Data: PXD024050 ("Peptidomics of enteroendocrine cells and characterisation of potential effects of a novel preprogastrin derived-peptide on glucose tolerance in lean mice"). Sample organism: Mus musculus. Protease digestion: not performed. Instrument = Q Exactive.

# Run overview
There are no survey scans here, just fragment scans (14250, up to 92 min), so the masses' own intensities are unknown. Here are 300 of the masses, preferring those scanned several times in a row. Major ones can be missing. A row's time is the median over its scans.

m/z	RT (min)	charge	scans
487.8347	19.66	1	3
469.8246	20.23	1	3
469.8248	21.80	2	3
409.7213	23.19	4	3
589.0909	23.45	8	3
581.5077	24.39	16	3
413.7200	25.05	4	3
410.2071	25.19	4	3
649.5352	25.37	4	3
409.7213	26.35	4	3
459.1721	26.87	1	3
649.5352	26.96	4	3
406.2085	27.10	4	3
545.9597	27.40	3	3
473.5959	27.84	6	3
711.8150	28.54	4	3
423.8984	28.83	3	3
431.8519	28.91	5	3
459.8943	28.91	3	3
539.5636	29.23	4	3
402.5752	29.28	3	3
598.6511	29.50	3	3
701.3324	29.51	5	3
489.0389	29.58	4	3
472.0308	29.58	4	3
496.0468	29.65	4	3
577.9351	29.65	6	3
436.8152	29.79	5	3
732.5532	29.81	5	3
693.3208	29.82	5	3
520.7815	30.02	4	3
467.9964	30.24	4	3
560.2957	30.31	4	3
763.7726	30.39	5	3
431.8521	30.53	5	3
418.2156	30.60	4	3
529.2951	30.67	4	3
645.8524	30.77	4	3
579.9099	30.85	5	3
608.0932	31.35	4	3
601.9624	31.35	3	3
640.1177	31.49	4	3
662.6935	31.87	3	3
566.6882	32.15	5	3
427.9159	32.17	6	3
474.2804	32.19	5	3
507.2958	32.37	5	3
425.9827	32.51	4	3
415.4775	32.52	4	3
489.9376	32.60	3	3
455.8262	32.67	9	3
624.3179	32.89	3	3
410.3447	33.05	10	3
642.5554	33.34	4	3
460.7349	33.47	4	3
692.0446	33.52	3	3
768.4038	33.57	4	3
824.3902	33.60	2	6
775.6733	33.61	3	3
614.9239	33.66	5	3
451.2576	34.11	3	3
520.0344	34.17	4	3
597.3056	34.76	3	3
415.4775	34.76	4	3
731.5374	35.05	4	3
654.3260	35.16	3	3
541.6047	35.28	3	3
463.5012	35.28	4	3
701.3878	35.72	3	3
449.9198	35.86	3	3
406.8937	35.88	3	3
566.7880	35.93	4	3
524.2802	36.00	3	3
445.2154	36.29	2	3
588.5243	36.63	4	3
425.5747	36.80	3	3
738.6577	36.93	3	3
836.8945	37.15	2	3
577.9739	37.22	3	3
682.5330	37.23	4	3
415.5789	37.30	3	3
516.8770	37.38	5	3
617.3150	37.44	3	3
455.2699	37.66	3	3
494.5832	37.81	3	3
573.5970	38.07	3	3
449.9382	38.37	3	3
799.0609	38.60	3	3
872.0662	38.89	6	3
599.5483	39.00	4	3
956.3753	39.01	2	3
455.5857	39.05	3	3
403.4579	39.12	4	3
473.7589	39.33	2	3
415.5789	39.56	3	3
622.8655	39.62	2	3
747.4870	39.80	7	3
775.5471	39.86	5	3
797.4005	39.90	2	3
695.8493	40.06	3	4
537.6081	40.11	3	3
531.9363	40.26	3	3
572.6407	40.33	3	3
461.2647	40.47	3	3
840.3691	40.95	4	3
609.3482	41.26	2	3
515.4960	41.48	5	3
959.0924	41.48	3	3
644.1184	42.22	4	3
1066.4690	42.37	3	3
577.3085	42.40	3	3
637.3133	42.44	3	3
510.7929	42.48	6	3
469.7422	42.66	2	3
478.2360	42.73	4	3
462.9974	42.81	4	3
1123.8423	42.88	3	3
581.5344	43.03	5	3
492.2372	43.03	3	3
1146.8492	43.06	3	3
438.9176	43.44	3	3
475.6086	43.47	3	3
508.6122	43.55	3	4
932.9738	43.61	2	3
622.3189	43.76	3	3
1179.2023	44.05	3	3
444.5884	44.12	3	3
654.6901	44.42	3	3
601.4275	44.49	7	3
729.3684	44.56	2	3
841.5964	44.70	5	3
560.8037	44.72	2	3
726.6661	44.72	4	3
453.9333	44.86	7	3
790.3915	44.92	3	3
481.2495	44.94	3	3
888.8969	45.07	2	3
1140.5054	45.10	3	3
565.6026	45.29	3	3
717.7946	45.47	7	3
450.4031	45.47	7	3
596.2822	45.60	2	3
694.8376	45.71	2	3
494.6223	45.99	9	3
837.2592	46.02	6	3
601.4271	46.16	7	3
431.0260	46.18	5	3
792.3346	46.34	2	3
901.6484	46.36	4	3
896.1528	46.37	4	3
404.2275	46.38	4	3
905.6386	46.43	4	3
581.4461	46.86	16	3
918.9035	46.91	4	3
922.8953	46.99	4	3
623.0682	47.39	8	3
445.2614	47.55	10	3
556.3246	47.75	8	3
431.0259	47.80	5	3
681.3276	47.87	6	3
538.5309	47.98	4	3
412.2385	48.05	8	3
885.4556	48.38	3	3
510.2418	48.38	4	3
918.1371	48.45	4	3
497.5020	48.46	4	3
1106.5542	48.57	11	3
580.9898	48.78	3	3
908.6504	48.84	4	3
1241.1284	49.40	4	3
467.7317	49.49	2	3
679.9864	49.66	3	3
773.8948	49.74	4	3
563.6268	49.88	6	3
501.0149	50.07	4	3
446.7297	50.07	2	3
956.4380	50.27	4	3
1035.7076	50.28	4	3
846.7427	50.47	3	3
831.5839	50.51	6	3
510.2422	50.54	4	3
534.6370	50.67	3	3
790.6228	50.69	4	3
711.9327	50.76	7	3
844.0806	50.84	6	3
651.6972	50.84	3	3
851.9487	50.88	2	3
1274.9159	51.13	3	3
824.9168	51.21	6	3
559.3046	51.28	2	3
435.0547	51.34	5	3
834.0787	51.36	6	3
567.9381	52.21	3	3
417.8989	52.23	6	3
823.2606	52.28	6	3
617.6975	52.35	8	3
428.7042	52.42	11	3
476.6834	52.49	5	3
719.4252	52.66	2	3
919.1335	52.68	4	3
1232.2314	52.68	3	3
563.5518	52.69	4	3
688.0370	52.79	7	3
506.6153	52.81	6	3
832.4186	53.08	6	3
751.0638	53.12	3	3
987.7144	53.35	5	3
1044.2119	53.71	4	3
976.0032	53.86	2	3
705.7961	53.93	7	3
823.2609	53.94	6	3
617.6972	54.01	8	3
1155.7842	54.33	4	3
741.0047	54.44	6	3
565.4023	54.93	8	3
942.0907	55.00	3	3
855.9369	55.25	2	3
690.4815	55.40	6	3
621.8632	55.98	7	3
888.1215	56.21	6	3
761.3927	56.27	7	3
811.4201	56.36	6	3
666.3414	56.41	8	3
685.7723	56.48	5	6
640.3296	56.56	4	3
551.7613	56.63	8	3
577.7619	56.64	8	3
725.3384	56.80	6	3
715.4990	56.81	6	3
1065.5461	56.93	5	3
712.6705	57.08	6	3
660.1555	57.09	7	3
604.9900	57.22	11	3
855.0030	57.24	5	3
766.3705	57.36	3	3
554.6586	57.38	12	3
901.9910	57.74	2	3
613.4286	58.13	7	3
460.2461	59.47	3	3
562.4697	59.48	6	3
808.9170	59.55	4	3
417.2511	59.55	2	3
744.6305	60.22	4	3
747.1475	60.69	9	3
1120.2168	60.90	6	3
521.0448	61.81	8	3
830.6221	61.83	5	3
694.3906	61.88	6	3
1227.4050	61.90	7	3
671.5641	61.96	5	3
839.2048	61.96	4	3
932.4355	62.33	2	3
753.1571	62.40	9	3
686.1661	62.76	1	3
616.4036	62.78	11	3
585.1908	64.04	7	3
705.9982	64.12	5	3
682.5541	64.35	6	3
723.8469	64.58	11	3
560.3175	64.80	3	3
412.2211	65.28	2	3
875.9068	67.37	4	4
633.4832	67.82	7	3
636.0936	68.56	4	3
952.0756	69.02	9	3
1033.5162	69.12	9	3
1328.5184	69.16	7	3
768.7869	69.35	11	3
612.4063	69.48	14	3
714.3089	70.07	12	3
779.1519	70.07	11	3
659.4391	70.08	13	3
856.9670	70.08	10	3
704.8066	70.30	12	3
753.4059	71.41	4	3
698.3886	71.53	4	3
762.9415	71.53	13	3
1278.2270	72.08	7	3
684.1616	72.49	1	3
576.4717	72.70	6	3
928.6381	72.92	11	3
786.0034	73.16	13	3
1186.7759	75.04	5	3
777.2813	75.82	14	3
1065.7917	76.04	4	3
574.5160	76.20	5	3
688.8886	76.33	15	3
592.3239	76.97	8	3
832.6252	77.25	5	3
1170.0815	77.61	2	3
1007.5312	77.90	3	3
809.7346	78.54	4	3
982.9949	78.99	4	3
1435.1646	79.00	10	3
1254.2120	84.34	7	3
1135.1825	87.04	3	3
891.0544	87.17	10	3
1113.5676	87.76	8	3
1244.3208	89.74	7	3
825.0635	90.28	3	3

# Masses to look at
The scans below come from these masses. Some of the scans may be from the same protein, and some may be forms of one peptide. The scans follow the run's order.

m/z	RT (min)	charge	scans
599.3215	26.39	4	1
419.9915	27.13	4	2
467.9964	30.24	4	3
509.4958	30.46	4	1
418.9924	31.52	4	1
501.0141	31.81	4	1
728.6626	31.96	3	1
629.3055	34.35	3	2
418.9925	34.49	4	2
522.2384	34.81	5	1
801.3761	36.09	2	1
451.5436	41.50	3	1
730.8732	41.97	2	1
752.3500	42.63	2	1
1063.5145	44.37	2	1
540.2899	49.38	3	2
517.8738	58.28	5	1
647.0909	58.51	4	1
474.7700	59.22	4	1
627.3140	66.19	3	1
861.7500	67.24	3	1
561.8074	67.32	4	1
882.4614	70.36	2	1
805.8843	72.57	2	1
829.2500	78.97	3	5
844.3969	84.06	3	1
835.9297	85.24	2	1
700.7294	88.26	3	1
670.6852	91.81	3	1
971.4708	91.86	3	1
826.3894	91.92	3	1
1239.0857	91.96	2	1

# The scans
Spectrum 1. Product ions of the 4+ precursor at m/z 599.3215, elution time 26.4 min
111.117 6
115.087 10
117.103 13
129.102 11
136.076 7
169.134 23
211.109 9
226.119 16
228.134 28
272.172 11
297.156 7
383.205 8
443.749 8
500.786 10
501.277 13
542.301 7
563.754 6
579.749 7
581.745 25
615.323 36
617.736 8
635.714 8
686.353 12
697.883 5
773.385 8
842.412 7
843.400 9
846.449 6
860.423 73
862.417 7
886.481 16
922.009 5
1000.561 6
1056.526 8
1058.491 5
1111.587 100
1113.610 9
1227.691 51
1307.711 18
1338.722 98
Possible identities:
1. VQPQAKPHVQPQPVSSANTQPR, 90%
Protein: Zyxin (Zyx, Q62523)
Ions assigned: {"1338.722": "b_12", "860.423": "y_8", "615.323": "y_5", "228.134": "b_2", "226.119": "internal QP", "886.481": "b_8", "501.277": "y_4", "686.353": "y_6", "272.172": "y_2", "1113.610": "b_10", "211.109": "b_2-17", "843.400": "y_8-17", "443.749": "b_8^2+", "773.385": "y_7", "1056.526": "y_10", "383.205": "y_3-17", "842.412": "y_8-18", "297.156": "internal PQA", "846.449": "b_16-17^2+"}

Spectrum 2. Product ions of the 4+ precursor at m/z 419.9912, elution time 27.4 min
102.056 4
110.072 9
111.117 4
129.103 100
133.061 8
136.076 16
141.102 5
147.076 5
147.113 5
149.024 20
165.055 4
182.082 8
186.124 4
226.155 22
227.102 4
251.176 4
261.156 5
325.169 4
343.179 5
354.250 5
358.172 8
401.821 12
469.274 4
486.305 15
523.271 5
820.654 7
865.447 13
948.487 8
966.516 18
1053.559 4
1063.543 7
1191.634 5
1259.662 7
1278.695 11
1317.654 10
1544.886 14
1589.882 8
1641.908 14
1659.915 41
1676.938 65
Possible identities:
1. SSKRKYDTPKPKKN, 99%
Protein: Translocon-associated protein subunit beta (Ssr2, Q9CPW5)
Ions assigned: {"1676.938": "precursor", "966.516": "b_8", "136.076": "imm. Y", "486.305": "y_4", "1544.886": "b_13", "865.447": "b_7", "1589.882": "y_13", "133.061": "y_1", "948.487": "b_8-18", "1063.543": "b_9", "1191.634": "b_10", "354.250": "internal KPK", "147.076": "a_2", "523.271": "b_9-18^2+", "261.156": "y_2", "469.274": "y_4-17"}

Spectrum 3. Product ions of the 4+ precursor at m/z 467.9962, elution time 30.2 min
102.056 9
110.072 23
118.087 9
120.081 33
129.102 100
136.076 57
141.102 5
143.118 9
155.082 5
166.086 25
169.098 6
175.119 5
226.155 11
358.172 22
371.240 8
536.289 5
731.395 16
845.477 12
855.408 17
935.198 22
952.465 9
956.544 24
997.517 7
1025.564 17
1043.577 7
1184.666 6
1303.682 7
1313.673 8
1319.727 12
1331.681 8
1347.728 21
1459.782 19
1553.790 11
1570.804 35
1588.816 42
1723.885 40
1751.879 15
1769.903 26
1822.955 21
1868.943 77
Possible identities:
1. RAPRSYPKSNSSKEYV, 90%
Protein: Claudin-7 (Cldn7, Q9Z261)
Ions assigned: {"136.076": "imm. Y", "1588.816": "b_14", "1723.885": "a_15", "1570.804": "b_14-18", "956.544": "b_8", "1459.782": "b_13", "1025.564": "b_9-18", "731.395": "b_6", "1751.879": "b_15", "102.056": "imm. E", "118.087": "y_1", "1313.673": "b_12-18", "1331.681": "b_12", "1303.682": "a_12", "1043.577": "b_9"}

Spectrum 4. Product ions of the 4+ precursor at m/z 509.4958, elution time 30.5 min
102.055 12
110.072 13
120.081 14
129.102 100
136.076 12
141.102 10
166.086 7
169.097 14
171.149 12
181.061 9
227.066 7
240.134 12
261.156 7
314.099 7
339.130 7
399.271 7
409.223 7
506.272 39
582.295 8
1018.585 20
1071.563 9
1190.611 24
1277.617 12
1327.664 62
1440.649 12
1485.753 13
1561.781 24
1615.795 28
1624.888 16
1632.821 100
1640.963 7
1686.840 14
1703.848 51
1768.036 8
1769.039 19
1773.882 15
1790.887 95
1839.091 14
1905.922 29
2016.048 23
Possible identities:
1. EDSAARQNTEREAAPSRF, 99%
Protein: Small ribosomal subunit protein uS11m (Mrps11, Q9DCA2)
Ions assigned: {"1632.821": "y_14", "1790.887": "y_16", "1703.848": "y_15", "506.272": "y_4", "1905.922": "y_17", "1615.795": "y_14-17", "1561.781": "y_13", "1773.882": "y_16-17", "1686.840": "y_15-17", "120.081": "imm. F", "169.097": "internal AP", "1440.649": "b_13-18", "240.134": "internal AAP", "1277.617": "y_11", "102.055": "a_1", "141.102": "internal AP-28", "582.295": "y_10^2+", "409.223": "y_3", "166.086": "y_1", "227.066": "b_2-18", "314.099": "b_3-18"}

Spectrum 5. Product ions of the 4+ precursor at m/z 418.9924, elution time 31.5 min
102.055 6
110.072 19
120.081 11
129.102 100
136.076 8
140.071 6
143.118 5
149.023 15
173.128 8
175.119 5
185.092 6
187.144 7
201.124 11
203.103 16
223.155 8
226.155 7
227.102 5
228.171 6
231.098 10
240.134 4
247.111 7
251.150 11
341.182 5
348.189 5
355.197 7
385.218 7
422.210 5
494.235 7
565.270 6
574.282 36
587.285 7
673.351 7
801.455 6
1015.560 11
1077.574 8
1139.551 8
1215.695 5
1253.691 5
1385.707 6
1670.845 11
Possible identities:
1. TEVKTVTIKVPEKNS, 99%
Protein: Aldehyde dehydrogenase X, mitochondrial (Aldh1b1, Q9CZS1)
Ions assigned: {"574.282": "y_5", "203.103": "a_2", "231.098": "b_2", "673.351": "y_6", "355.197": "internal PEK", "102.055": "imm. E", "348.189": "y_3", "1215.695": "y_11"}

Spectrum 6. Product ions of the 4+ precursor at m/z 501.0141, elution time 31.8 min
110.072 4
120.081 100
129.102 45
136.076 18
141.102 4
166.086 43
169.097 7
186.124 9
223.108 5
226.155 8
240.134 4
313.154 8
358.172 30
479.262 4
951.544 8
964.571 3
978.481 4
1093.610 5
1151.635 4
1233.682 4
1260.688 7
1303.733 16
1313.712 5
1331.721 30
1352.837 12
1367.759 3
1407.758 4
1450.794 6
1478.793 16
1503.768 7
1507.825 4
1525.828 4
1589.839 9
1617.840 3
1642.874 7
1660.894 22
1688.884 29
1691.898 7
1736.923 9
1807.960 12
Possible identities:
1. GKGDPKKPRGKMSSYAFF, 90%
Protein: High mobility group protein B1 (Hmgb1, P63158)
Ions assigned: {"120.081": "imm. F", "166.086": "y_1", "358.172": "b_4", "1688.884": "b_16", "1660.894": "a_16", "136.076": "imm. Y", "186.124": "b_2", "313.154": "y_2", "226.155": "internal PK", "169.097": "b_2-17", "964.571": "b_9", "1367.759": "b_13", "1617.840": "b_15"}

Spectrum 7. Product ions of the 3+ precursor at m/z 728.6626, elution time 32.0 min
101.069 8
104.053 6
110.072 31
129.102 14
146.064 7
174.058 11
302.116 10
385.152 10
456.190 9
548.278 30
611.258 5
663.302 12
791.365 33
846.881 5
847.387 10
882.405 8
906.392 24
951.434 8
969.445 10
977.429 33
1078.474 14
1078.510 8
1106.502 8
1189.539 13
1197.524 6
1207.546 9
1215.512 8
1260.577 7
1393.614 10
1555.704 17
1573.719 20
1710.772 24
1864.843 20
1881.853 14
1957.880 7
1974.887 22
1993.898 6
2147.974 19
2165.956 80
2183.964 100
Possible identities:
1. (ac)-MQTAHTGLSHTADGADGQTSR, 99%
Protein: EKC/KEOPS complex subunit Lage3 (Lage3, Q9CR70)
Ions assigned: {"2183.964": "precursor", "791.365": "y_8", "977.429": "y_10", "110.072": "imm. H", "548.278": "y_5", "906.392": "y_9", "1710.772": "y_17", "1573.719": "y_16", "1864.843": "y_19-18", "1555.704": "y_16-18", "1078.474": "y_11", "1189.539": "b_11-18", "663.302": "y_6", "174.058": "b_1", "1393.614": "b_13", "847.387": "y_17-17^2+", "385.152": "b_3-18", "302.116": "b_2", "969.445": "b_9", "1207.546": "b_11", "456.190": "b_4-18", "101.069": "imm. Q", "951.434": "b_9-18", "882.405": "b_8", "1106.502": "b_10", "1078.510": "a_10", "146.064": "a_1", "1260.577": "b_12-18", "104.053": "imm. M", "1197.524": "y_12-18", "1993.898": "y_20-17", "846.881": "y_17-18^2+", "611.258": "b_5"}

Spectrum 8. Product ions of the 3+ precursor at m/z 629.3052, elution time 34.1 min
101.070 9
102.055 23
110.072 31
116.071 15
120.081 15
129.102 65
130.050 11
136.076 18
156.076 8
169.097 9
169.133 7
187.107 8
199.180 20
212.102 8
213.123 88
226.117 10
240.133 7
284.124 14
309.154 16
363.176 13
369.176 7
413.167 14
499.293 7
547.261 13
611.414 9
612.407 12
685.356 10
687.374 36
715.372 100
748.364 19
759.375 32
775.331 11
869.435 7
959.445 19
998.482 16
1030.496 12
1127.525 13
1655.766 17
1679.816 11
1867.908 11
Possible identities:
1. GRATLSEPGEEPQHPSPP, 90%
Protein: Protein phosphatase 1 regulatory subunit 1B (Ppp1r1b, Q60829)
Ions assigned: {"715.372": "b_7", "213.123": "y_2", "687.374": "a_7", "759.375": "y_7", "110.072": "imm. H", "102.055": "imm. E", "1655.766": "b_16-18", "998.482": "b_10", "116.071": "y_1", "284.124": "internal EPG", "413.167": "internal EPGE", "363.176": "internal PQH", "547.261": "internal PQHPS", "1127.525": "b_11", "226.117": "internal PQ", "101.070": "imm. Q", "499.293": "b_5", "869.435": "b_9"}

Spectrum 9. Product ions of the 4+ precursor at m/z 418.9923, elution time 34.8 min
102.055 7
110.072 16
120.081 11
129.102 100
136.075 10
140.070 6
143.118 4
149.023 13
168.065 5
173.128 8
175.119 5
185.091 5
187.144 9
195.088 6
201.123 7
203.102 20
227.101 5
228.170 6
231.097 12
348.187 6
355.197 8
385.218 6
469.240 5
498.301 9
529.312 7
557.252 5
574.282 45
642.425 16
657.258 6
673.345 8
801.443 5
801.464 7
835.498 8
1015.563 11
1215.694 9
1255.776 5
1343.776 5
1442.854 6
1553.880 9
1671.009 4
The same precursor as scan 5, but 3 min later. Shared peaks include scan 5's b_2, y_3, y_5, y_6 and y_11.
Possible identities:
1. TEVKTVTIKVPEKNS, 99%
Protein: Aldehyde dehydrogenase X, mitochondrial (Aldh1b1, Q9CZS1)
Ions assigned: {"574.282": "y_5", "203.102": "a_2", "231.097": "b_2", "1015.563": "y_9", "1553.880": "y_14-18", "1215.694": "y_11", "673.345": "y_6", "355.197": "internal PEK", "102.055": "imm. E", "1442.854": "y_13", "348.187": "y_3", "801.443": "y_7", "469.240": "internal PEKN", "1343.776": "y_12", "557.252": "y_5-17"}

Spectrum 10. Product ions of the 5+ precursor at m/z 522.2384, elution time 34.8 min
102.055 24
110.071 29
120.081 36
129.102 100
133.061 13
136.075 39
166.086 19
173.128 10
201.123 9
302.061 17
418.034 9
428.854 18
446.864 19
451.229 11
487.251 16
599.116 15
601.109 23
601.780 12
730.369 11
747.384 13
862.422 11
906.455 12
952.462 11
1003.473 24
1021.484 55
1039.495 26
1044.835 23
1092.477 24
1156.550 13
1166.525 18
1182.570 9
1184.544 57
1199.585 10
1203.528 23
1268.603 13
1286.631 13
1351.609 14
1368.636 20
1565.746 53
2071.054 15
Possible identities:
1. EERLTWHSYPSEDDDKKDDKN, 90%
Protein: Chromobox protein homolog 1 (Cbx1, P83917)
Ions assigned: {"1184.544": "b_9-18", "1021.484": "b_8-18", "136.075": "imm. Y", "110.071": "imm. H", "1039.495": "b_8", "1092.477": "y_9", "102.055": "a_1", "1368.636": "b_11-18", "1166.525": "y_19-17^2+", "487.251": "internal DDKK", "133.061": "y_1", "601.780": "b_9^2+", "952.462": "b_7", "730.369": "y_6-17", "862.422": "y_7"}

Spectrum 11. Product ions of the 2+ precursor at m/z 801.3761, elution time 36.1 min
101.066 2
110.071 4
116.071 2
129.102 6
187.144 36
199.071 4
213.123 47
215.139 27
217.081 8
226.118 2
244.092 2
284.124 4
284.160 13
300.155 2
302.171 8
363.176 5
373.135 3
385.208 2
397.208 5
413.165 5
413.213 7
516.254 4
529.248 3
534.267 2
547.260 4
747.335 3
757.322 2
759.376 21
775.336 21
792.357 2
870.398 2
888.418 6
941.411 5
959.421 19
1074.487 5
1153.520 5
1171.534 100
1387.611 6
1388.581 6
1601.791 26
Compared with scan 8, this peptide measures about 284.16 Da lighter. Recurring here: that scan's y_1, y_2 and y_7. Shifted by that mass: scan 8's b_5 to 215.139 (b_2 here).
Possible identities:
1. TLSEPGEEPQHPSPP, 99%
Protein: Protein phosphatase 1 regulatory subunit 1B (Ppp1r1b, Q60829)
Ions assigned: {"1171.534": "y_11", "213.123": "y_2", "187.144": "a_2", "215.139": "b_2", "759.376": "y_7", "284.160": "b_3-18", "217.081": "internal SE", "302.171": "b_3", "888.418": "y_8", "1387.611": "y_13", "1153.520": "y_11-18", "363.176": "internal PQH", "1074.487": "y_10", "397.208": "y_4", "413.165": "internal EPGE", "199.071": "internal SE-18", "110.071": "imm. H", "516.254": "y_5-18", "284.124": "internal EPG", "547.260": "internal PQHPS", "116.071": "y_1", "226.118": "internal PQ", "534.267": "y_5", "300.155": "y_3"}

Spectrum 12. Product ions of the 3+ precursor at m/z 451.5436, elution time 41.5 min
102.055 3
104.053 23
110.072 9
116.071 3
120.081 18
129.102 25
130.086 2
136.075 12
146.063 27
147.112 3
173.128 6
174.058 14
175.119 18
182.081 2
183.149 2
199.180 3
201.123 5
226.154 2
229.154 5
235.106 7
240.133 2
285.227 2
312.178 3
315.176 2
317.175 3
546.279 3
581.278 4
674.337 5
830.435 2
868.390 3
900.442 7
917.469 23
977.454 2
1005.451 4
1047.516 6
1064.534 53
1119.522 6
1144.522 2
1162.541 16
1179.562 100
Possible identities:
1. (ac)-MDFSRQSFHR, 99%
Protein: Keratin, type I cytoskeletal 20 (Krt20, Q9D312) (or a close relative)
Ions assigned: {"1179.562": "y_9", "1064.534": "y_8", "146.063": "a_1", "917.469": "y_7", "104.053": "imm. M", "175.119": "y_1", "120.081": "imm. F", "1162.541": "y_9-17", "174.058": "b_1", "110.072": "imm. H", "235.106": "internal FS", "900.442": "y_7-17", "1047.516": "y_8-17", "674.337": "y_5", "581.278": "y_9-18^2+", "546.279": "y_4", "312.178": "y_2", "830.435": "y_6"}

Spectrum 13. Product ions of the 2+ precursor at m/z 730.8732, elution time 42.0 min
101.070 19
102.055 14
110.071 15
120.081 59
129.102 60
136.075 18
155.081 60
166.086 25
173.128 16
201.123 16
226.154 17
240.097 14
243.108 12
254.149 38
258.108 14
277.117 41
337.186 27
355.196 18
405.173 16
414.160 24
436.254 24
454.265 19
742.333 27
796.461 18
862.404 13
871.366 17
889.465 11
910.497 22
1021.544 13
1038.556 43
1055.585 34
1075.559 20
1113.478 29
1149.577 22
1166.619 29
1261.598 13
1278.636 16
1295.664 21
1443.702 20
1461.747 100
Possible identities:
1. PGVTVKDVNQQEF, 99%
Protein: Small ribosomal subunit protein eS19 (Rps19, Q9CZX8)
Ions assigned: {"155.081": "b_2", "120.081": "imm. F", "1038.556": "b_10", "277.117": "y_2-18", "254.149": "b_3", "1166.619": "b_11", "337.186": "b_4-18", "166.086": "y_1", "436.254": "b_5-18", "910.497": "b_9", "1149.577": "b_11-17", "1295.664": "b_12", "454.265": "b_5", "101.070": "imm. Q", "796.461": "b_8", "355.196": "b_4", "226.154": "a_3", "405.173": "y_3-18", "201.123": "internal VT", "1278.636": "b_12-17", "173.128": "internal VT-28", "102.055": "imm. E", "258.108": "internal QE", "240.097": "internal QE-18", "243.108": "internal NQ"}

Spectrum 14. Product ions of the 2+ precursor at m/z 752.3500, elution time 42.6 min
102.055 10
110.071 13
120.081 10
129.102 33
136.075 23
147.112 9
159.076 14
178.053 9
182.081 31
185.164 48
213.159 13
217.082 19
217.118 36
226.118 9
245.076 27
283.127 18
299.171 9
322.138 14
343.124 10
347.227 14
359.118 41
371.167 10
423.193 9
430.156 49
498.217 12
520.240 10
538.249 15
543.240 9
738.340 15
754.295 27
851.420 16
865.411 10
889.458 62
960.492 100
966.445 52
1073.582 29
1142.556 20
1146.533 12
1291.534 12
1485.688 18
Possible identities:
1. VISDEHGIDPTGTY, 90%
Protein: Tubulin beta-4B chain (Tubb4b, P68372) (or a close relative)
Ions assigned: {"966.445": "b_9", "185.164": "a_2", "182.081": "y_1", "136.075": "imm. Y", "283.127": "y_2", "851.420": "b_8", "738.340": "b_7", "538.249": "y_5", "322.138": "y_3-18", "213.159": "b_2", "110.071": "imm. H", "1291.534": "y_12", "1146.533": "b_11-18", "520.240": "y_5-18", "102.055": "imm. E"}
Further peaks fit a co-eluting peptide: DENALAGNEELTVK (2+, m/z 751.87): y_1 147.112, b_2 245.076, y_3 347.227, b_3 359.118, b_4 430.156, b_5 543.240, y_8 889.458, y_9 960.492, y_10 1073.582

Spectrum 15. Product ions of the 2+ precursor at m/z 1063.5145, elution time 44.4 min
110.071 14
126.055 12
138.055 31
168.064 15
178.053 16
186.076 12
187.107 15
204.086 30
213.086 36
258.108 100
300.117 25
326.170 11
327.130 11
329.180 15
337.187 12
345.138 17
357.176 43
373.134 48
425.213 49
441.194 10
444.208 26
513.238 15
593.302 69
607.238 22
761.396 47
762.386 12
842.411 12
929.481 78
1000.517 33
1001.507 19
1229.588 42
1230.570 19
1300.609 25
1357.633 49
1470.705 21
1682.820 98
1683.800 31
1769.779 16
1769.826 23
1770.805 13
Possible identities:
1. DAAVSPDLGAGGDAPAPAPAPAHT, 99%
Protein: Diacylglycerol O-acyltransferase 1 (Dgat1, Q9Z2A7)
Ions assigned: {"258.108": "b_3", "1682.820": "y_19", "929.481": "y_10", "593.302": "y_6", "1357.633": "y_16", "425.213": "y_4", "761.396": "y_8", "357.176": "b_4", "1229.588": "y_14", "213.086": "internal PD", "1000.517": "y_11", "1683.800": "b_20-18", "444.208": "b_5", "300.117": "internal SPD", "1769.826": "y_20", "187.107": "internal VS", "329.180": "a_4", "110.071": "imm. H", "337.187": "internal APAP", "326.170": "internal PDL"}

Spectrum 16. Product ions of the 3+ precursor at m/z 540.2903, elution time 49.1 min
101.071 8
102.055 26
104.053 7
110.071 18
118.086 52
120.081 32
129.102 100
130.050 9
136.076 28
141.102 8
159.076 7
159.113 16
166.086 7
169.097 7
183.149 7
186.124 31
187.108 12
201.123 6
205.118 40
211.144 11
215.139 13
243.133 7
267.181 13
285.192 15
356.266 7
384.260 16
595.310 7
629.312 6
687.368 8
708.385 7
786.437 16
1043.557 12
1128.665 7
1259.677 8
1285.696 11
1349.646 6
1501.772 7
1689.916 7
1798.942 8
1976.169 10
Possible identities:
1. GKVVSSEVKEIEESV, 99%
Protein: Keratin, type I cytoskeletal 20 (Krt20, Q9D312) (or a close relative)
Ions assigned: {"118.086": "y_1", "205.118": "y_2", "186.124": "b_2", "102.055": "imm. E", "786.437": "b_8", "384.260": "b_4", "285.192": "b_3", "267.181": "b_3-18", "187.108": "y_2-18", "1285.696": "b_12", "687.368": "b_7", "169.097": "b_2-17", "356.266": "a_4", "1501.772": "b_14"}

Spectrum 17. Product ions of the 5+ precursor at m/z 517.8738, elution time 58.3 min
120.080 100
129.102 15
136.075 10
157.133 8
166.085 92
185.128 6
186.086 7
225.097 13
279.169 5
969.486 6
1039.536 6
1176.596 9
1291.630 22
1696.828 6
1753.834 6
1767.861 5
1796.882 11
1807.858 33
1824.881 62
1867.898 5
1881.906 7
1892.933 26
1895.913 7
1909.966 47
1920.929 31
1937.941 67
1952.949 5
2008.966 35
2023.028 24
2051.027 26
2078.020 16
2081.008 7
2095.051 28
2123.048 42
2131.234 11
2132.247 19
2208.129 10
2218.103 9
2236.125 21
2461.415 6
Possible identities:
1. SHQKRAPSFHDKYGNAILAGGAIF, 90%
Protein: Cytochrome c oxidase subunit 7B, mitochondrial (Cox7b, P56393)
Ions assigned: {"120.080": "imm. F", "166.085": "y_1", "1824.881": "b_16", "1807.858": "b_16-17", "1920.929": "b_17-17", "1291.630": "b_11", "2236.125": "b_21", "225.097": "b_2", "1796.882": "a_16", "136.075": "imm. Y", "2208.129": "a_21", "2218.103": "b_21-18", "1176.596": "b_10", "157.133": "internal AI-28", "186.086": "internal NA", "1039.536": "b_9", "969.486": "b_17^2+", "185.128": "internal AI", "1753.834": "b_15", "279.169": "y_2"}

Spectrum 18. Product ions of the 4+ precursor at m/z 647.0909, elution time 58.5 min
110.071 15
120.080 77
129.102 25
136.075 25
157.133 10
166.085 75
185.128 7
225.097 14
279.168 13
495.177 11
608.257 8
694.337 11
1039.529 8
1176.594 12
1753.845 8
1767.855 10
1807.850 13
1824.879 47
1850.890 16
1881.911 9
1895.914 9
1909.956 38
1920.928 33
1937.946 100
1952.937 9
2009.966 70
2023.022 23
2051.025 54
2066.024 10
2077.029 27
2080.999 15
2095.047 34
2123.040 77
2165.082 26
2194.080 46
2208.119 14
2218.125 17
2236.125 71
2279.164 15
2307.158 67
Same neutral mass as scan 17, in a different charge state and at about the same time. Shared peaks include that scan's b_2, b_9, b_10, b_15, b_16, b_21, y_1 and y_2.
Possible identities:
1. SHQKRAPSFHDKYGNAILAGGAIF, 90%
Protein: Cytochrome c oxidase subunit 7B, mitochondrial (Cox7b, P56393)
Ions assigned: {"1937.946": "b_17", "120.080": "imm. F", "166.085": "y_1", "2236.125": "b_21", "2307.158": "b_22", "2051.025": "b_18", "1824.879": "b_16", "1909.956": "a_17", "1920.928": "b_17-17", "136.075": "imm. Y", "2218.125": "b_21-18", "2279.164": "a_22", "110.071": "imm. H", "2208.119": "a_21", "225.097": "b_2", "1807.850": "b_16-17", "279.168": "y_2", "1176.594": "b_10", "157.133": "internal AI-28", "1753.845": "b_15", "1039.529": "b_9", "185.128": "internal AI"}

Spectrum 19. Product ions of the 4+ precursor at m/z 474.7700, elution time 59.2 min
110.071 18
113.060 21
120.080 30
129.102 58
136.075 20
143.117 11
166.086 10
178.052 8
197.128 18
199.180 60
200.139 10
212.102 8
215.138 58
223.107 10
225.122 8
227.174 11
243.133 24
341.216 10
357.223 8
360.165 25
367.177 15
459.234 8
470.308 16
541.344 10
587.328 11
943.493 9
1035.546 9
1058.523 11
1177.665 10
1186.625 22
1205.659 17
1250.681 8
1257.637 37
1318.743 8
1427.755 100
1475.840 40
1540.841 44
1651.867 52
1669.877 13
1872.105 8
Possible identities:
1. LIEIGLAKDDQLKVHGF, 99%
Protein: Eukaryotic translation initiation factor 1 (Eif1, P48024)
Ions assigned: {"1427.755": "y_13", "199.180": "a_2", "215.138": "internal IE-28", "1651.867": "y_15-18", "1540.841": "y_14", "120.080": "imm. F", "360.165": "y_3", "243.133": "internal IE", "1186.625": "y_10", "110.071": "imm. H", "1669.877": "y_15", "1058.523": "y_9", "587.328": "y_5", "227.174": "b_2", "223.107": "y_2", "200.139": "internal AK", "166.086": "y_1", "943.493": "y_8", "225.122": "internal IE-18", "459.234": "y_4"}

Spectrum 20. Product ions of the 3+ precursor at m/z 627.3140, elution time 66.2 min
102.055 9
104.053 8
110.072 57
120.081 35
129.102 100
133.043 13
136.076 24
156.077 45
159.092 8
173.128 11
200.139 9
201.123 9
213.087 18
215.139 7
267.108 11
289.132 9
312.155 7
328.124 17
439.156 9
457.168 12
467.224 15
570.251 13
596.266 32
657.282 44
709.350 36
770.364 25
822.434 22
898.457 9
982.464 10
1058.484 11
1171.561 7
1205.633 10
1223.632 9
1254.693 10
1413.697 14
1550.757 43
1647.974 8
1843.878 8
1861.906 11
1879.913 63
Possible identities:
1. (ac)-STVHEILC(cam)KLSLEGDH, 99%
Protein: Annexin A2 (Anxa2, P07356)
Ions assigned: {"1879.913": "precursor", "110.072": "imm. H", "156.077": "y_1", "657.282": "y_6", "1550.757": "y_13", "709.350": "b_6", "596.266": "b_5", "770.364": "y_7", "822.434": "b_7", "213.087": "b_2-18", "328.124": "y_3", "467.224": "b_4", "1413.697": "y_12", "133.043": "imm. C(cam)", "570.251": "y_5", "457.168": "y_4", "1058.484": "y_9", "173.128": "internal TV-28", "267.108": "internal HE", "1205.633": "b_10-18", "982.464": "b_8", "289.132": "internal C(cam)K", "201.123": "internal TV", "439.156": "y_4-18", "1223.632": "b_10", "102.055": "a_1", "898.457": "y_8", "312.155": "b_3-18"}

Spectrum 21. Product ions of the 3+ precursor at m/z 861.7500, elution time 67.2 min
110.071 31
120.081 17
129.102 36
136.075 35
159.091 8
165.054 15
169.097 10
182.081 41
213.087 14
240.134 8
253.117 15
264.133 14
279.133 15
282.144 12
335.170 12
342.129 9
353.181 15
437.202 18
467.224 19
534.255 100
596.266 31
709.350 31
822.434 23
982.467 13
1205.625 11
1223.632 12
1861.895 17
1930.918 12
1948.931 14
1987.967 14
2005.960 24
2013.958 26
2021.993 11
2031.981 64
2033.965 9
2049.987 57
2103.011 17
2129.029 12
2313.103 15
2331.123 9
Compared with scan 20, the neutral mass is about 703.31 Da heavier. Recurring here: that scan's b_4, b_5, b_6, b_7, b_8 and b_10.
Possible identities:
1. (ac)-STVHEILC(cam)KLSLEGDHSTPPSAY, 99%
Protein: Annexin A2 (Anxa2, P07356)
Ions assigned: {"534.255": "y_5", "2031.981": "b_18-18", "2049.987": "b_18", "182.081": "y_1", "136.075": "imm. Y", "110.071": "imm. H", "596.266": "b_5", "709.350": "b_6", "822.434": "b_7", "467.224": "b_4", "437.202": "y_4", "1861.895": "b_16", "2313.103": "b_21-18", "253.117": "y_2", "353.181": "internal PPSA", "1987.967": "y_18", "264.133": "internal PPS-18", "1948.931": "b_17", "213.087": "b_2-18", "982.467": "b_8", "282.144": "internal PPS", "2129.029": "b_19-18", "1223.632": "b_10", "1930.918": "b_17-18", "2021.993": "a_18", "1205.625": "b_10-18", "2331.123": "b_21"}

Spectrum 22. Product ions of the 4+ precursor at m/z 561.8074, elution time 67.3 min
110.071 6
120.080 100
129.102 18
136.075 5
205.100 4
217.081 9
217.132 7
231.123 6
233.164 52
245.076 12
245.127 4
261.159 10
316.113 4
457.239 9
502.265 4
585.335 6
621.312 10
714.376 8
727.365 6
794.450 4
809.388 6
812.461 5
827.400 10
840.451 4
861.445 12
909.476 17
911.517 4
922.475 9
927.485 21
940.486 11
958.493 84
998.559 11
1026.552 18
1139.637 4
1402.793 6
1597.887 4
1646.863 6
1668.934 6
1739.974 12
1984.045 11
Possible identities:
1. FLDEAAARLLSVPFEKHSTL, 90%
Protein: 6-phosphogluconolactonase (Pgls, Q9CQ60)
Ions assigned: {"120.080": "imm. F", "958.493": "y_8", "233.164": "a_2", "1739.974": "y_16", "861.445": "y_7", "245.076": "internal DE", "1984.045": "y_18", "940.486": "y_8-18", "261.159": "b_2", "217.081": "internal DE-28", "457.239": "y_4", "714.376": "y_6", "217.132": "internal PF-28", "585.335": "y_5", "110.071": "imm. H", "1668.934": "y_15", "1597.887": "y_14", "316.113": "internal DEA", "502.265": "internal PFEK", "245.127": "internal PF"}

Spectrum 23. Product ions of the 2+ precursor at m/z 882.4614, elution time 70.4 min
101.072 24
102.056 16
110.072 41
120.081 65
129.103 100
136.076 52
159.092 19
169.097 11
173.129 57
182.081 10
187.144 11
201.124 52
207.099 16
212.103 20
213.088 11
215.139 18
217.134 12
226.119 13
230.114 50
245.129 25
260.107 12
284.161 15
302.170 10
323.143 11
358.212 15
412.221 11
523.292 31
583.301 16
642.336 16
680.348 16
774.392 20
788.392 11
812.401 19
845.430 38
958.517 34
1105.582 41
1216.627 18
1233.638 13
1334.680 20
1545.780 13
Possible identities:
1. SLTQTQFLANHPFLF, 99%
Protein: Serpin I2 (Serpini2, Q9JK88)
Ions assigned: {"120.081": "imm. F", "173.129": "a_2", "201.124": "b_2", "230.114": "internal TQ", "1105.582": "y_9", "110.072": "imm. H", "845.430": "y_7", "958.517": "y_8", "523.292": "y_4", "245.129": "internal PF", "101.072": "imm. Q", "212.103": "internal TQ-18", "1334.680": "y_11", "774.392": "y_6", "1216.627": "y_10-17", "215.139": "internal LT", "358.212": "internal PFL", "284.161": "b_3-18", "1233.638": "y_10", "1545.780": "y_13-18", "217.134": "internal PF-28", "187.144": "internal LT-28", "412.221": "b_4-18", "788.392": "b_7-18", "302.170": "b_3"}

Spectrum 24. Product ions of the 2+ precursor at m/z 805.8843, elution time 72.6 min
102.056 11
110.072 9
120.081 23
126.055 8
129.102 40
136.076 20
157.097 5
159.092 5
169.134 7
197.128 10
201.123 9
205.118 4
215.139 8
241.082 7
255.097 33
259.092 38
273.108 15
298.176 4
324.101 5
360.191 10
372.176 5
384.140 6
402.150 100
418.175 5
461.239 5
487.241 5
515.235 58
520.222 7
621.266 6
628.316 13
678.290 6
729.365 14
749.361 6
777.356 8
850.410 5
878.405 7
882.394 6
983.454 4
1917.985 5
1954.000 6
Possible identities:
1. (ac)-TEELITPVYC(cam)TGVS, 90%
Protein: Calpain-1 catalytic subunit (Capn1, O35350)
Ions assigned: {"402.150": "b_3", "515.235": "b_4", "129.102": "internal GV-28", "259.092": "internal EE", "255.097": "b_2-18", "136.076": "imm. Y", "273.108": "b_2", "729.365": "b_6", "628.316": "b_5", "102.056": "imm. E", "360.191": "internal PVY", "197.128": "internal PV", "215.139": "internal IT", "241.082": "internal EE-18", "520.222": "internal PVYC(cam)", "169.134": "internal PV-28", "882.394": "y_8", "678.290": "internal PVYC(cam)TG", "384.140": "b_3-18", "621.266": "internal PVYC(cam)T", "418.175": "internal C(cam)TGV", "461.239": "internal TPVY", "372.176": "internal EEL", "487.241": "a_4", "157.097": "internal GV", "324.101": "internal YC(cam)", "298.176": "internal TPV", "205.118": "y_2", "983.454": "y_9"}

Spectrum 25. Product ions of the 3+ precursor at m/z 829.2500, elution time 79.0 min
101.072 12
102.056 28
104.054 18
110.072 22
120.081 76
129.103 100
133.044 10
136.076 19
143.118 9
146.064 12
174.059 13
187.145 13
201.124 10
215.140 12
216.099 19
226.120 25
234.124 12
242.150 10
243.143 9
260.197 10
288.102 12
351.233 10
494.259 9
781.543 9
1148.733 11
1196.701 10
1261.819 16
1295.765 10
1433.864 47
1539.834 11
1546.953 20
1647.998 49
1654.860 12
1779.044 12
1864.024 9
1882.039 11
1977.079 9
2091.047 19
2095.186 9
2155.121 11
Possible identities: not identified

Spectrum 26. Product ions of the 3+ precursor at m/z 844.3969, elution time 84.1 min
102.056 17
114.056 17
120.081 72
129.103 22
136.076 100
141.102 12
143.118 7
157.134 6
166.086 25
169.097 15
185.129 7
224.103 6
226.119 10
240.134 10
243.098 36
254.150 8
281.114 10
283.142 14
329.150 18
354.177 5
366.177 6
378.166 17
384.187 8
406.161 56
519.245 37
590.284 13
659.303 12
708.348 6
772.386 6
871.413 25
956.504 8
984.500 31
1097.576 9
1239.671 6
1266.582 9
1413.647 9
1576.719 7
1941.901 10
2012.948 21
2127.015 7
Possible identities:
1. (ac)-AEYLASIFGTEKDKVNC(cam)SFYF, 90%
Protein: Splicing factor U2AF 35 kDa subunit (U2af1, Q9D883) (or a close relative)
Ions assigned: {"136.076": "imm. Y", "120.081": "imm. F", "406.161": "b_3", "519.245": "b_4", "243.098": "b_2", "166.086": "y_1", "2012.948": "y_17", "329.150": "y_2", "378.166": "a_3", "114.056": "b_1", "102.056": "imm. E", "590.284": "b_5", "659.303": "b_6-18", "1941.901": "y_16", "1576.719": "y_13-18", "185.129": "internal LA", "157.134": "internal LA-28", "772.386": "b_7-18"}

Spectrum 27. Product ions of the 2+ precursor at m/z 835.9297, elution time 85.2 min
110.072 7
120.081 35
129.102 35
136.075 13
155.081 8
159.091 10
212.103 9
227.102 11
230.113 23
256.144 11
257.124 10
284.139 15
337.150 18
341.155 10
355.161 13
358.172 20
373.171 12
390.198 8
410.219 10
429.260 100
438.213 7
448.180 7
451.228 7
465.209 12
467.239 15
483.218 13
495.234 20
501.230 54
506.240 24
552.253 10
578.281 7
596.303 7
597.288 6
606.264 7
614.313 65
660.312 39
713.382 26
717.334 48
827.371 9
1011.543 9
Possible identities:
1. (ac)-TTQQIVLQGPGPWGF, 99%
Protein: PDZ and LIM domain protein 1 (Pdlim1, O70400)
Ions assigned: {"614.313": "b_5", "501.230": "b_4", "717.334": "y_7", "660.312": "y_6", "120.081": "imm. F", "713.382": "b_6", "506.240": "y_4", "230.113": "internal TQ", "495.234": "internal PGPWG", "358.172": "internal TQQ", "284.139": "internal PW", "483.218": "b_4-18", "355.161": "b_3-18", "373.171": "b_3", "256.144": "internal PW-28", "227.102": "b_2-18", "257.124": "internal QQ", "159.091": "imm. W", "212.103": "internal GPG", "1011.543": "b_9", "155.081": "internal GP", "596.303": "b_5-18", "438.213": "internal PGPW", "597.288": "b_5-17"}

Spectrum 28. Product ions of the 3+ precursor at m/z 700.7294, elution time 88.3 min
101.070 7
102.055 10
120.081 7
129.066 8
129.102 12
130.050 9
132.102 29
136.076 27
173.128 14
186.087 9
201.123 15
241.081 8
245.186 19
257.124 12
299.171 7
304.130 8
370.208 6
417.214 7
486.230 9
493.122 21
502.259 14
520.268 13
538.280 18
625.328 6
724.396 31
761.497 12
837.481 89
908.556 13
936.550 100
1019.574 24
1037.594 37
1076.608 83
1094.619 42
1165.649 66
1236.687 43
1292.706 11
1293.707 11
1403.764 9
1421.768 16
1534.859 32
Possible identities:
1. (ac)-SEPIRVLVTGAAGQIAYSLL, 99%
Protein: Malate dehydrogenase, cytoplasmic (Mdh1, P14152)
Ions assigned: {"936.550": "b_8", "837.481": "b_7", "1076.608": "b_10-18", "1165.649": "b_11", "1236.687": "b_12", "1094.619": "b_10", "1037.594": "b_9", "1534.859": "b_15", "724.396": "b_6", "132.102": "y_1", "136.076": "imm. Y", "1019.574": "b_9-18", "245.186": "y_2", "1421.768": "b_14", "201.123": "internal VT", "173.128": "internal VT-28", "908.556": "a_8", "257.124": "internal AGQ", "1293.707": "b_13", "102.055": "a_1", "1403.764": "b_14-18", "186.087": "internal GQ", "130.050": "b_1", "241.081": "b_2-18", "129.066": "internal GA", "299.171": "internal GQI", "101.070": "imm. Q", "625.328": "b_5", "370.208": "internal AGQI"}

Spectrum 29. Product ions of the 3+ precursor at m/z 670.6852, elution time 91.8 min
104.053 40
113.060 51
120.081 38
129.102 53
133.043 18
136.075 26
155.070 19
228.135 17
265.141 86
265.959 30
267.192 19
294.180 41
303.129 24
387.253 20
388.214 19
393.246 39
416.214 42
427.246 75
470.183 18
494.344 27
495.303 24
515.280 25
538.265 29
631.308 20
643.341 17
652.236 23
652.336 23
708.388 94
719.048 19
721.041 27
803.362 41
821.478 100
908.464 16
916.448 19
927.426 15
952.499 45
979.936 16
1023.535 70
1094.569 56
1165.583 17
Possible identities:
1. TSNIVQC(cam)LAAMLDTVVFK, 99%
Protein: 26S proteasome non-ATPase regulatory subunit 14 (Psmd14, O35593)
Ions assigned: {"821.478": "y_7", "708.388": "y_6", "1023.535": "y_9", "1094.569": "y_10", "129.102": "y_1-18", "952.499": "y_8", "416.214": "b_4", "294.180": "y_2", "803.362": "b_7", "104.053": "imm. M", "393.246": "y_3", "120.081": "imm. F", "515.280": "b_5", "303.129": "b_3", "388.214": "a_4", "916.448": "b_8", "133.043": "imm. C(cam)", "643.341": "b_6"}

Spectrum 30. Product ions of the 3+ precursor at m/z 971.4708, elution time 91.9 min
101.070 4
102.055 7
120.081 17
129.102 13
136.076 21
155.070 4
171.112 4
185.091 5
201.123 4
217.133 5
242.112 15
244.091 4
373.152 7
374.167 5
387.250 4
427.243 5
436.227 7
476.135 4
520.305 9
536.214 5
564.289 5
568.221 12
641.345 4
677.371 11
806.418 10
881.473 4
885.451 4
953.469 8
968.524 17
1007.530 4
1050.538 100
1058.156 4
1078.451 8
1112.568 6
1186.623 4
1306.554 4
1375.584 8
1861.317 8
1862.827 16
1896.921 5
Possible identities:
1. (ac)-AAGMYLEHYLDSIENLPFELQRNF, 99%
Protein: Inhibitor of growth protein 4 (Ing4, Q8C0D7)
Ions assigned: {"1050.538": "y_8", "136.076": "imm. Y", "120.081": "imm. F", "1862.827": "b_16", "242.112": "b_3", "677.371": "y_5", "806.418": "y_6", "1375.584": "b_12-18", "1078.451": "b_9", "953.469": "y_7", "373.152": "b_4", "102.055": "imm. E", "436.227": "y_3", "536.214": "b_5", "374.167": "internal PFE", "185.091": "b_2", "564.289": "y_4", "244.091": "internal EN", "1306.554": "b_11", "101.070": "imm. Q", "201.123": "internal SI"}

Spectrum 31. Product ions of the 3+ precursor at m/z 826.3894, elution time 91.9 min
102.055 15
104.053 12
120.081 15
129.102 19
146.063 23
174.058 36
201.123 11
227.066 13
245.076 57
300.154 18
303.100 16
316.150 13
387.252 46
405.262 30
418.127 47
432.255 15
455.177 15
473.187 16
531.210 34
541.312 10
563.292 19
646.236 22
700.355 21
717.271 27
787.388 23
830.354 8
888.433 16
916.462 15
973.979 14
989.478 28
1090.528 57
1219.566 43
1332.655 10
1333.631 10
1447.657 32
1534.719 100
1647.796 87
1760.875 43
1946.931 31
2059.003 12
Possible identities:
1. (ac)-MEDLDALLSDLETTTSHMSRLG, 99%
Protein: Transforming growth factor beta-1-induced transcript 1 protein (Tgfb1i1, Q62219)
Ions assigned: {"1534.719": "y_14", "1647.796": "y_15", "245.076": "internal ED", "1090.528": "y_10", "418.127": "b_3", "1760.875": "y_16", "1219.566": "y_11", "174.058": "b_1", "531.210": "b_4", "1946.931": "y_18", "989.478": "y_9", "717.271": "b_6", "787.388": "y_7", "146.063": "a_1", "646.236": "b_5", "700.355": "y_6", "563.292": "y_5", "300.154": "internal LDA", "473.187": "internal EDLD", "888.433": "y_8", "303.100": "b_2", "432.255": "y_4", "916.462": "y_17^2+", "102.055": "imm. E", "973.979": "y_18^2+", "227.066": "internal ED-18", "316.150": "internal LSD", "104.053": "imm. M", "201.123": "internal LS", "1332.655": "y_12", "830.354": "b_7"}

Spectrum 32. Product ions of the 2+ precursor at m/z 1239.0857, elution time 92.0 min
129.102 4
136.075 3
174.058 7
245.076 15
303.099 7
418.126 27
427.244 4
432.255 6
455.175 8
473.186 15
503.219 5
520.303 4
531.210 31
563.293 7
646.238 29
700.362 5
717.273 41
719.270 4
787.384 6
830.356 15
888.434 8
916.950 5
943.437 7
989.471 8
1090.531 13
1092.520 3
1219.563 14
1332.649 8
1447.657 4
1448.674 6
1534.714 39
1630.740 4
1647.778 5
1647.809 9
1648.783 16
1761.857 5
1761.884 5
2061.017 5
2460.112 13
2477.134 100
The same neutral mass as scan 31, at another charge and at about the same time. The peaks in common include scan 31's y_7, y_8, y_9, y_10, y_11, y_12, y_14 and y_15.
Possible identities:
1. (ac)-MEDLDALLSDLETTTSHMSRLG, 99%
Protein: Transforming growth factor beta-1-induced transcript 1 protein (Tgfb1i1, Q62219)
Ions assigned: {"2477.134": "precursor", "717.273": "b_6", "1534.714": "y_14", "531.210": "b_4", "646.238": "b_5", "418.126": "b_3", "473.186": "internal EDLD", "245.076": "internal ED", "830.356": "b_7", "1219.563": "y_11", "1090.531": "y_10", "1647.809": "y_15", "989.471": "y_9", "888.434": "y_8", "1332.649": "y_12", "943.437": "b_8", "563.293": "y_5", "303.099": "b_2", "174.058": "b_1", "432.255": "y_4", "787.384": "y_7", "700.362": "y_6"}

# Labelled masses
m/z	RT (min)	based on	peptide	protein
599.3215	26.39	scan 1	VQPQAKPHVQPQPVSSANTQPR	Zyx
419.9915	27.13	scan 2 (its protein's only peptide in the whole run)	SSKRKYDTPKPKKN	Ssr2 (rests on one peptide)
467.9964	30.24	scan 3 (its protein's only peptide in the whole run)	RAPRSYPKSNSSKEYV	Cldn7 (rests on one peptide)
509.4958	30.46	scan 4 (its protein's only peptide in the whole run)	EDSAARQNTEREAAPSRF	Mrps11 (rests on one peptide)
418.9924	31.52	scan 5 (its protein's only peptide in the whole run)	TEVKTVTIKVPEKNS	Aldh1b1 (rests on one peptide)
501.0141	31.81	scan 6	GKGDPKKPRGKMSSYAFF	Hmgb1
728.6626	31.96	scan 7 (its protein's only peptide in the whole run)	(ac)-MQTAHTGLSHTADGADGQTSR	Lage3 (rests on one peptide)
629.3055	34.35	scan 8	GRATLSEPGEEPQHPSPP	Ppp1r1b
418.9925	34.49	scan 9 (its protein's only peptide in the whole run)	TEVKTVTIKVPEKNS	Aldh1b1 (rests on one peptide)
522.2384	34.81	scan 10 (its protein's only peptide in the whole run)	EERLTWHSYPSEDDDKKDDKN	Cbx1 (rests on one peptide)
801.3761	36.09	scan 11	TLSEPGEEPQHPSPP	Ppp1r1b
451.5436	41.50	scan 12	(ac)-MDFSRQSFHR	Krt20 (or a close relative)
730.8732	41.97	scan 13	PGVTVKDVNQQEF	Rps19
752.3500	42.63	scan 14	VISDEHGIDPTGTY	Tubb4b (or a close relative)
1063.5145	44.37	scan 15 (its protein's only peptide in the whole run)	DAAVSPDLGAGGDAPAPAPAPAHT	Dgat1 (rests on one peptide)
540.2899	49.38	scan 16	GKVVSSEVKEIEESV	Krt20 (or a close relative)
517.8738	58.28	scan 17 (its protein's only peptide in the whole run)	SHQKRAPSFHDKYGNAILAGGAIF	Cox7b (rests on one peptide)
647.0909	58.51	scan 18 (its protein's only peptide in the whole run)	SHQKRAPSFHDKYGNAILAGGAIF	Cox7b (rests on one peptide)
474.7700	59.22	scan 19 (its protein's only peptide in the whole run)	LIEIGLAKDDQLKVHGF	Eif1 (rests on one peptide)
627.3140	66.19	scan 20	(ac)-STVHEILC(cam)KLSLEGDH	Anxa2
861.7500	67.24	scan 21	(ac)-STVHEILC(cam)KLSLEGDHSTPPSAY	Anxa2
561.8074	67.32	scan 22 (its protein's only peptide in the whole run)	FLDEAAARLLSVPFEKHSTL	Pgls (rests on one peptide)
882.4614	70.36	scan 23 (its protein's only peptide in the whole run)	SLTQTQFLANHPFLF	Serpini2 (rests on one peptide)
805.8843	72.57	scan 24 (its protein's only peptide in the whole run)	(ac)-TEELITPVYC(cam)TGVS	Capn1 (rests on one peptide)
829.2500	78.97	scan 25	no label	-
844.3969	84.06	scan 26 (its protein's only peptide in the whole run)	(ac)-AEYLASIFGTEKDKVNC(cam)SFYF	U2af1 (or a close relative) (rests on one peptide)
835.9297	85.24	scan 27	(ac)-TTQQIVLQGPGPWGF	Pdlim1
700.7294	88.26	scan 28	(ac)-SEPIRVLVTGAAGQIAYSLL	Mdh1
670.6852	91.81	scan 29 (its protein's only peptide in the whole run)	TSNIVQC(cam)LAAMLDTVVFK	Psmd14 (rests on one peptide)
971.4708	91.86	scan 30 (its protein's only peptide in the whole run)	(ac)-AAGMYLEHYLDSIENLPFELQRNF	Ing4 (rests on one peptide)
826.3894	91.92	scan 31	(ac)-MEDLDALLSDLETTTSHMSRLG	Tgfb1i1
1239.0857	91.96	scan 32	(ac)-MEDLDALLSDLETTTSHMSRLG	Tgfb1i1

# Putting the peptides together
- Scans 8 and 11: 2 peptides of Protein phosphatase 1 regulatory subunit 1B (Ppp1r1b, Q60829). These scans cover residues 177-194 of its 194 residues.
- Scans 12 and 16: 2 peptides of Keratin, type I cytoskeletal 20 (Krt20, Q9D312). These scans cover residues 1-10 and 417-431 of its 431 residues.
- Scans 20 and 21: 2 peptides of Annexin A2 (Anxa2, P07356). These scans cover residues 2-24 of its 339 residues.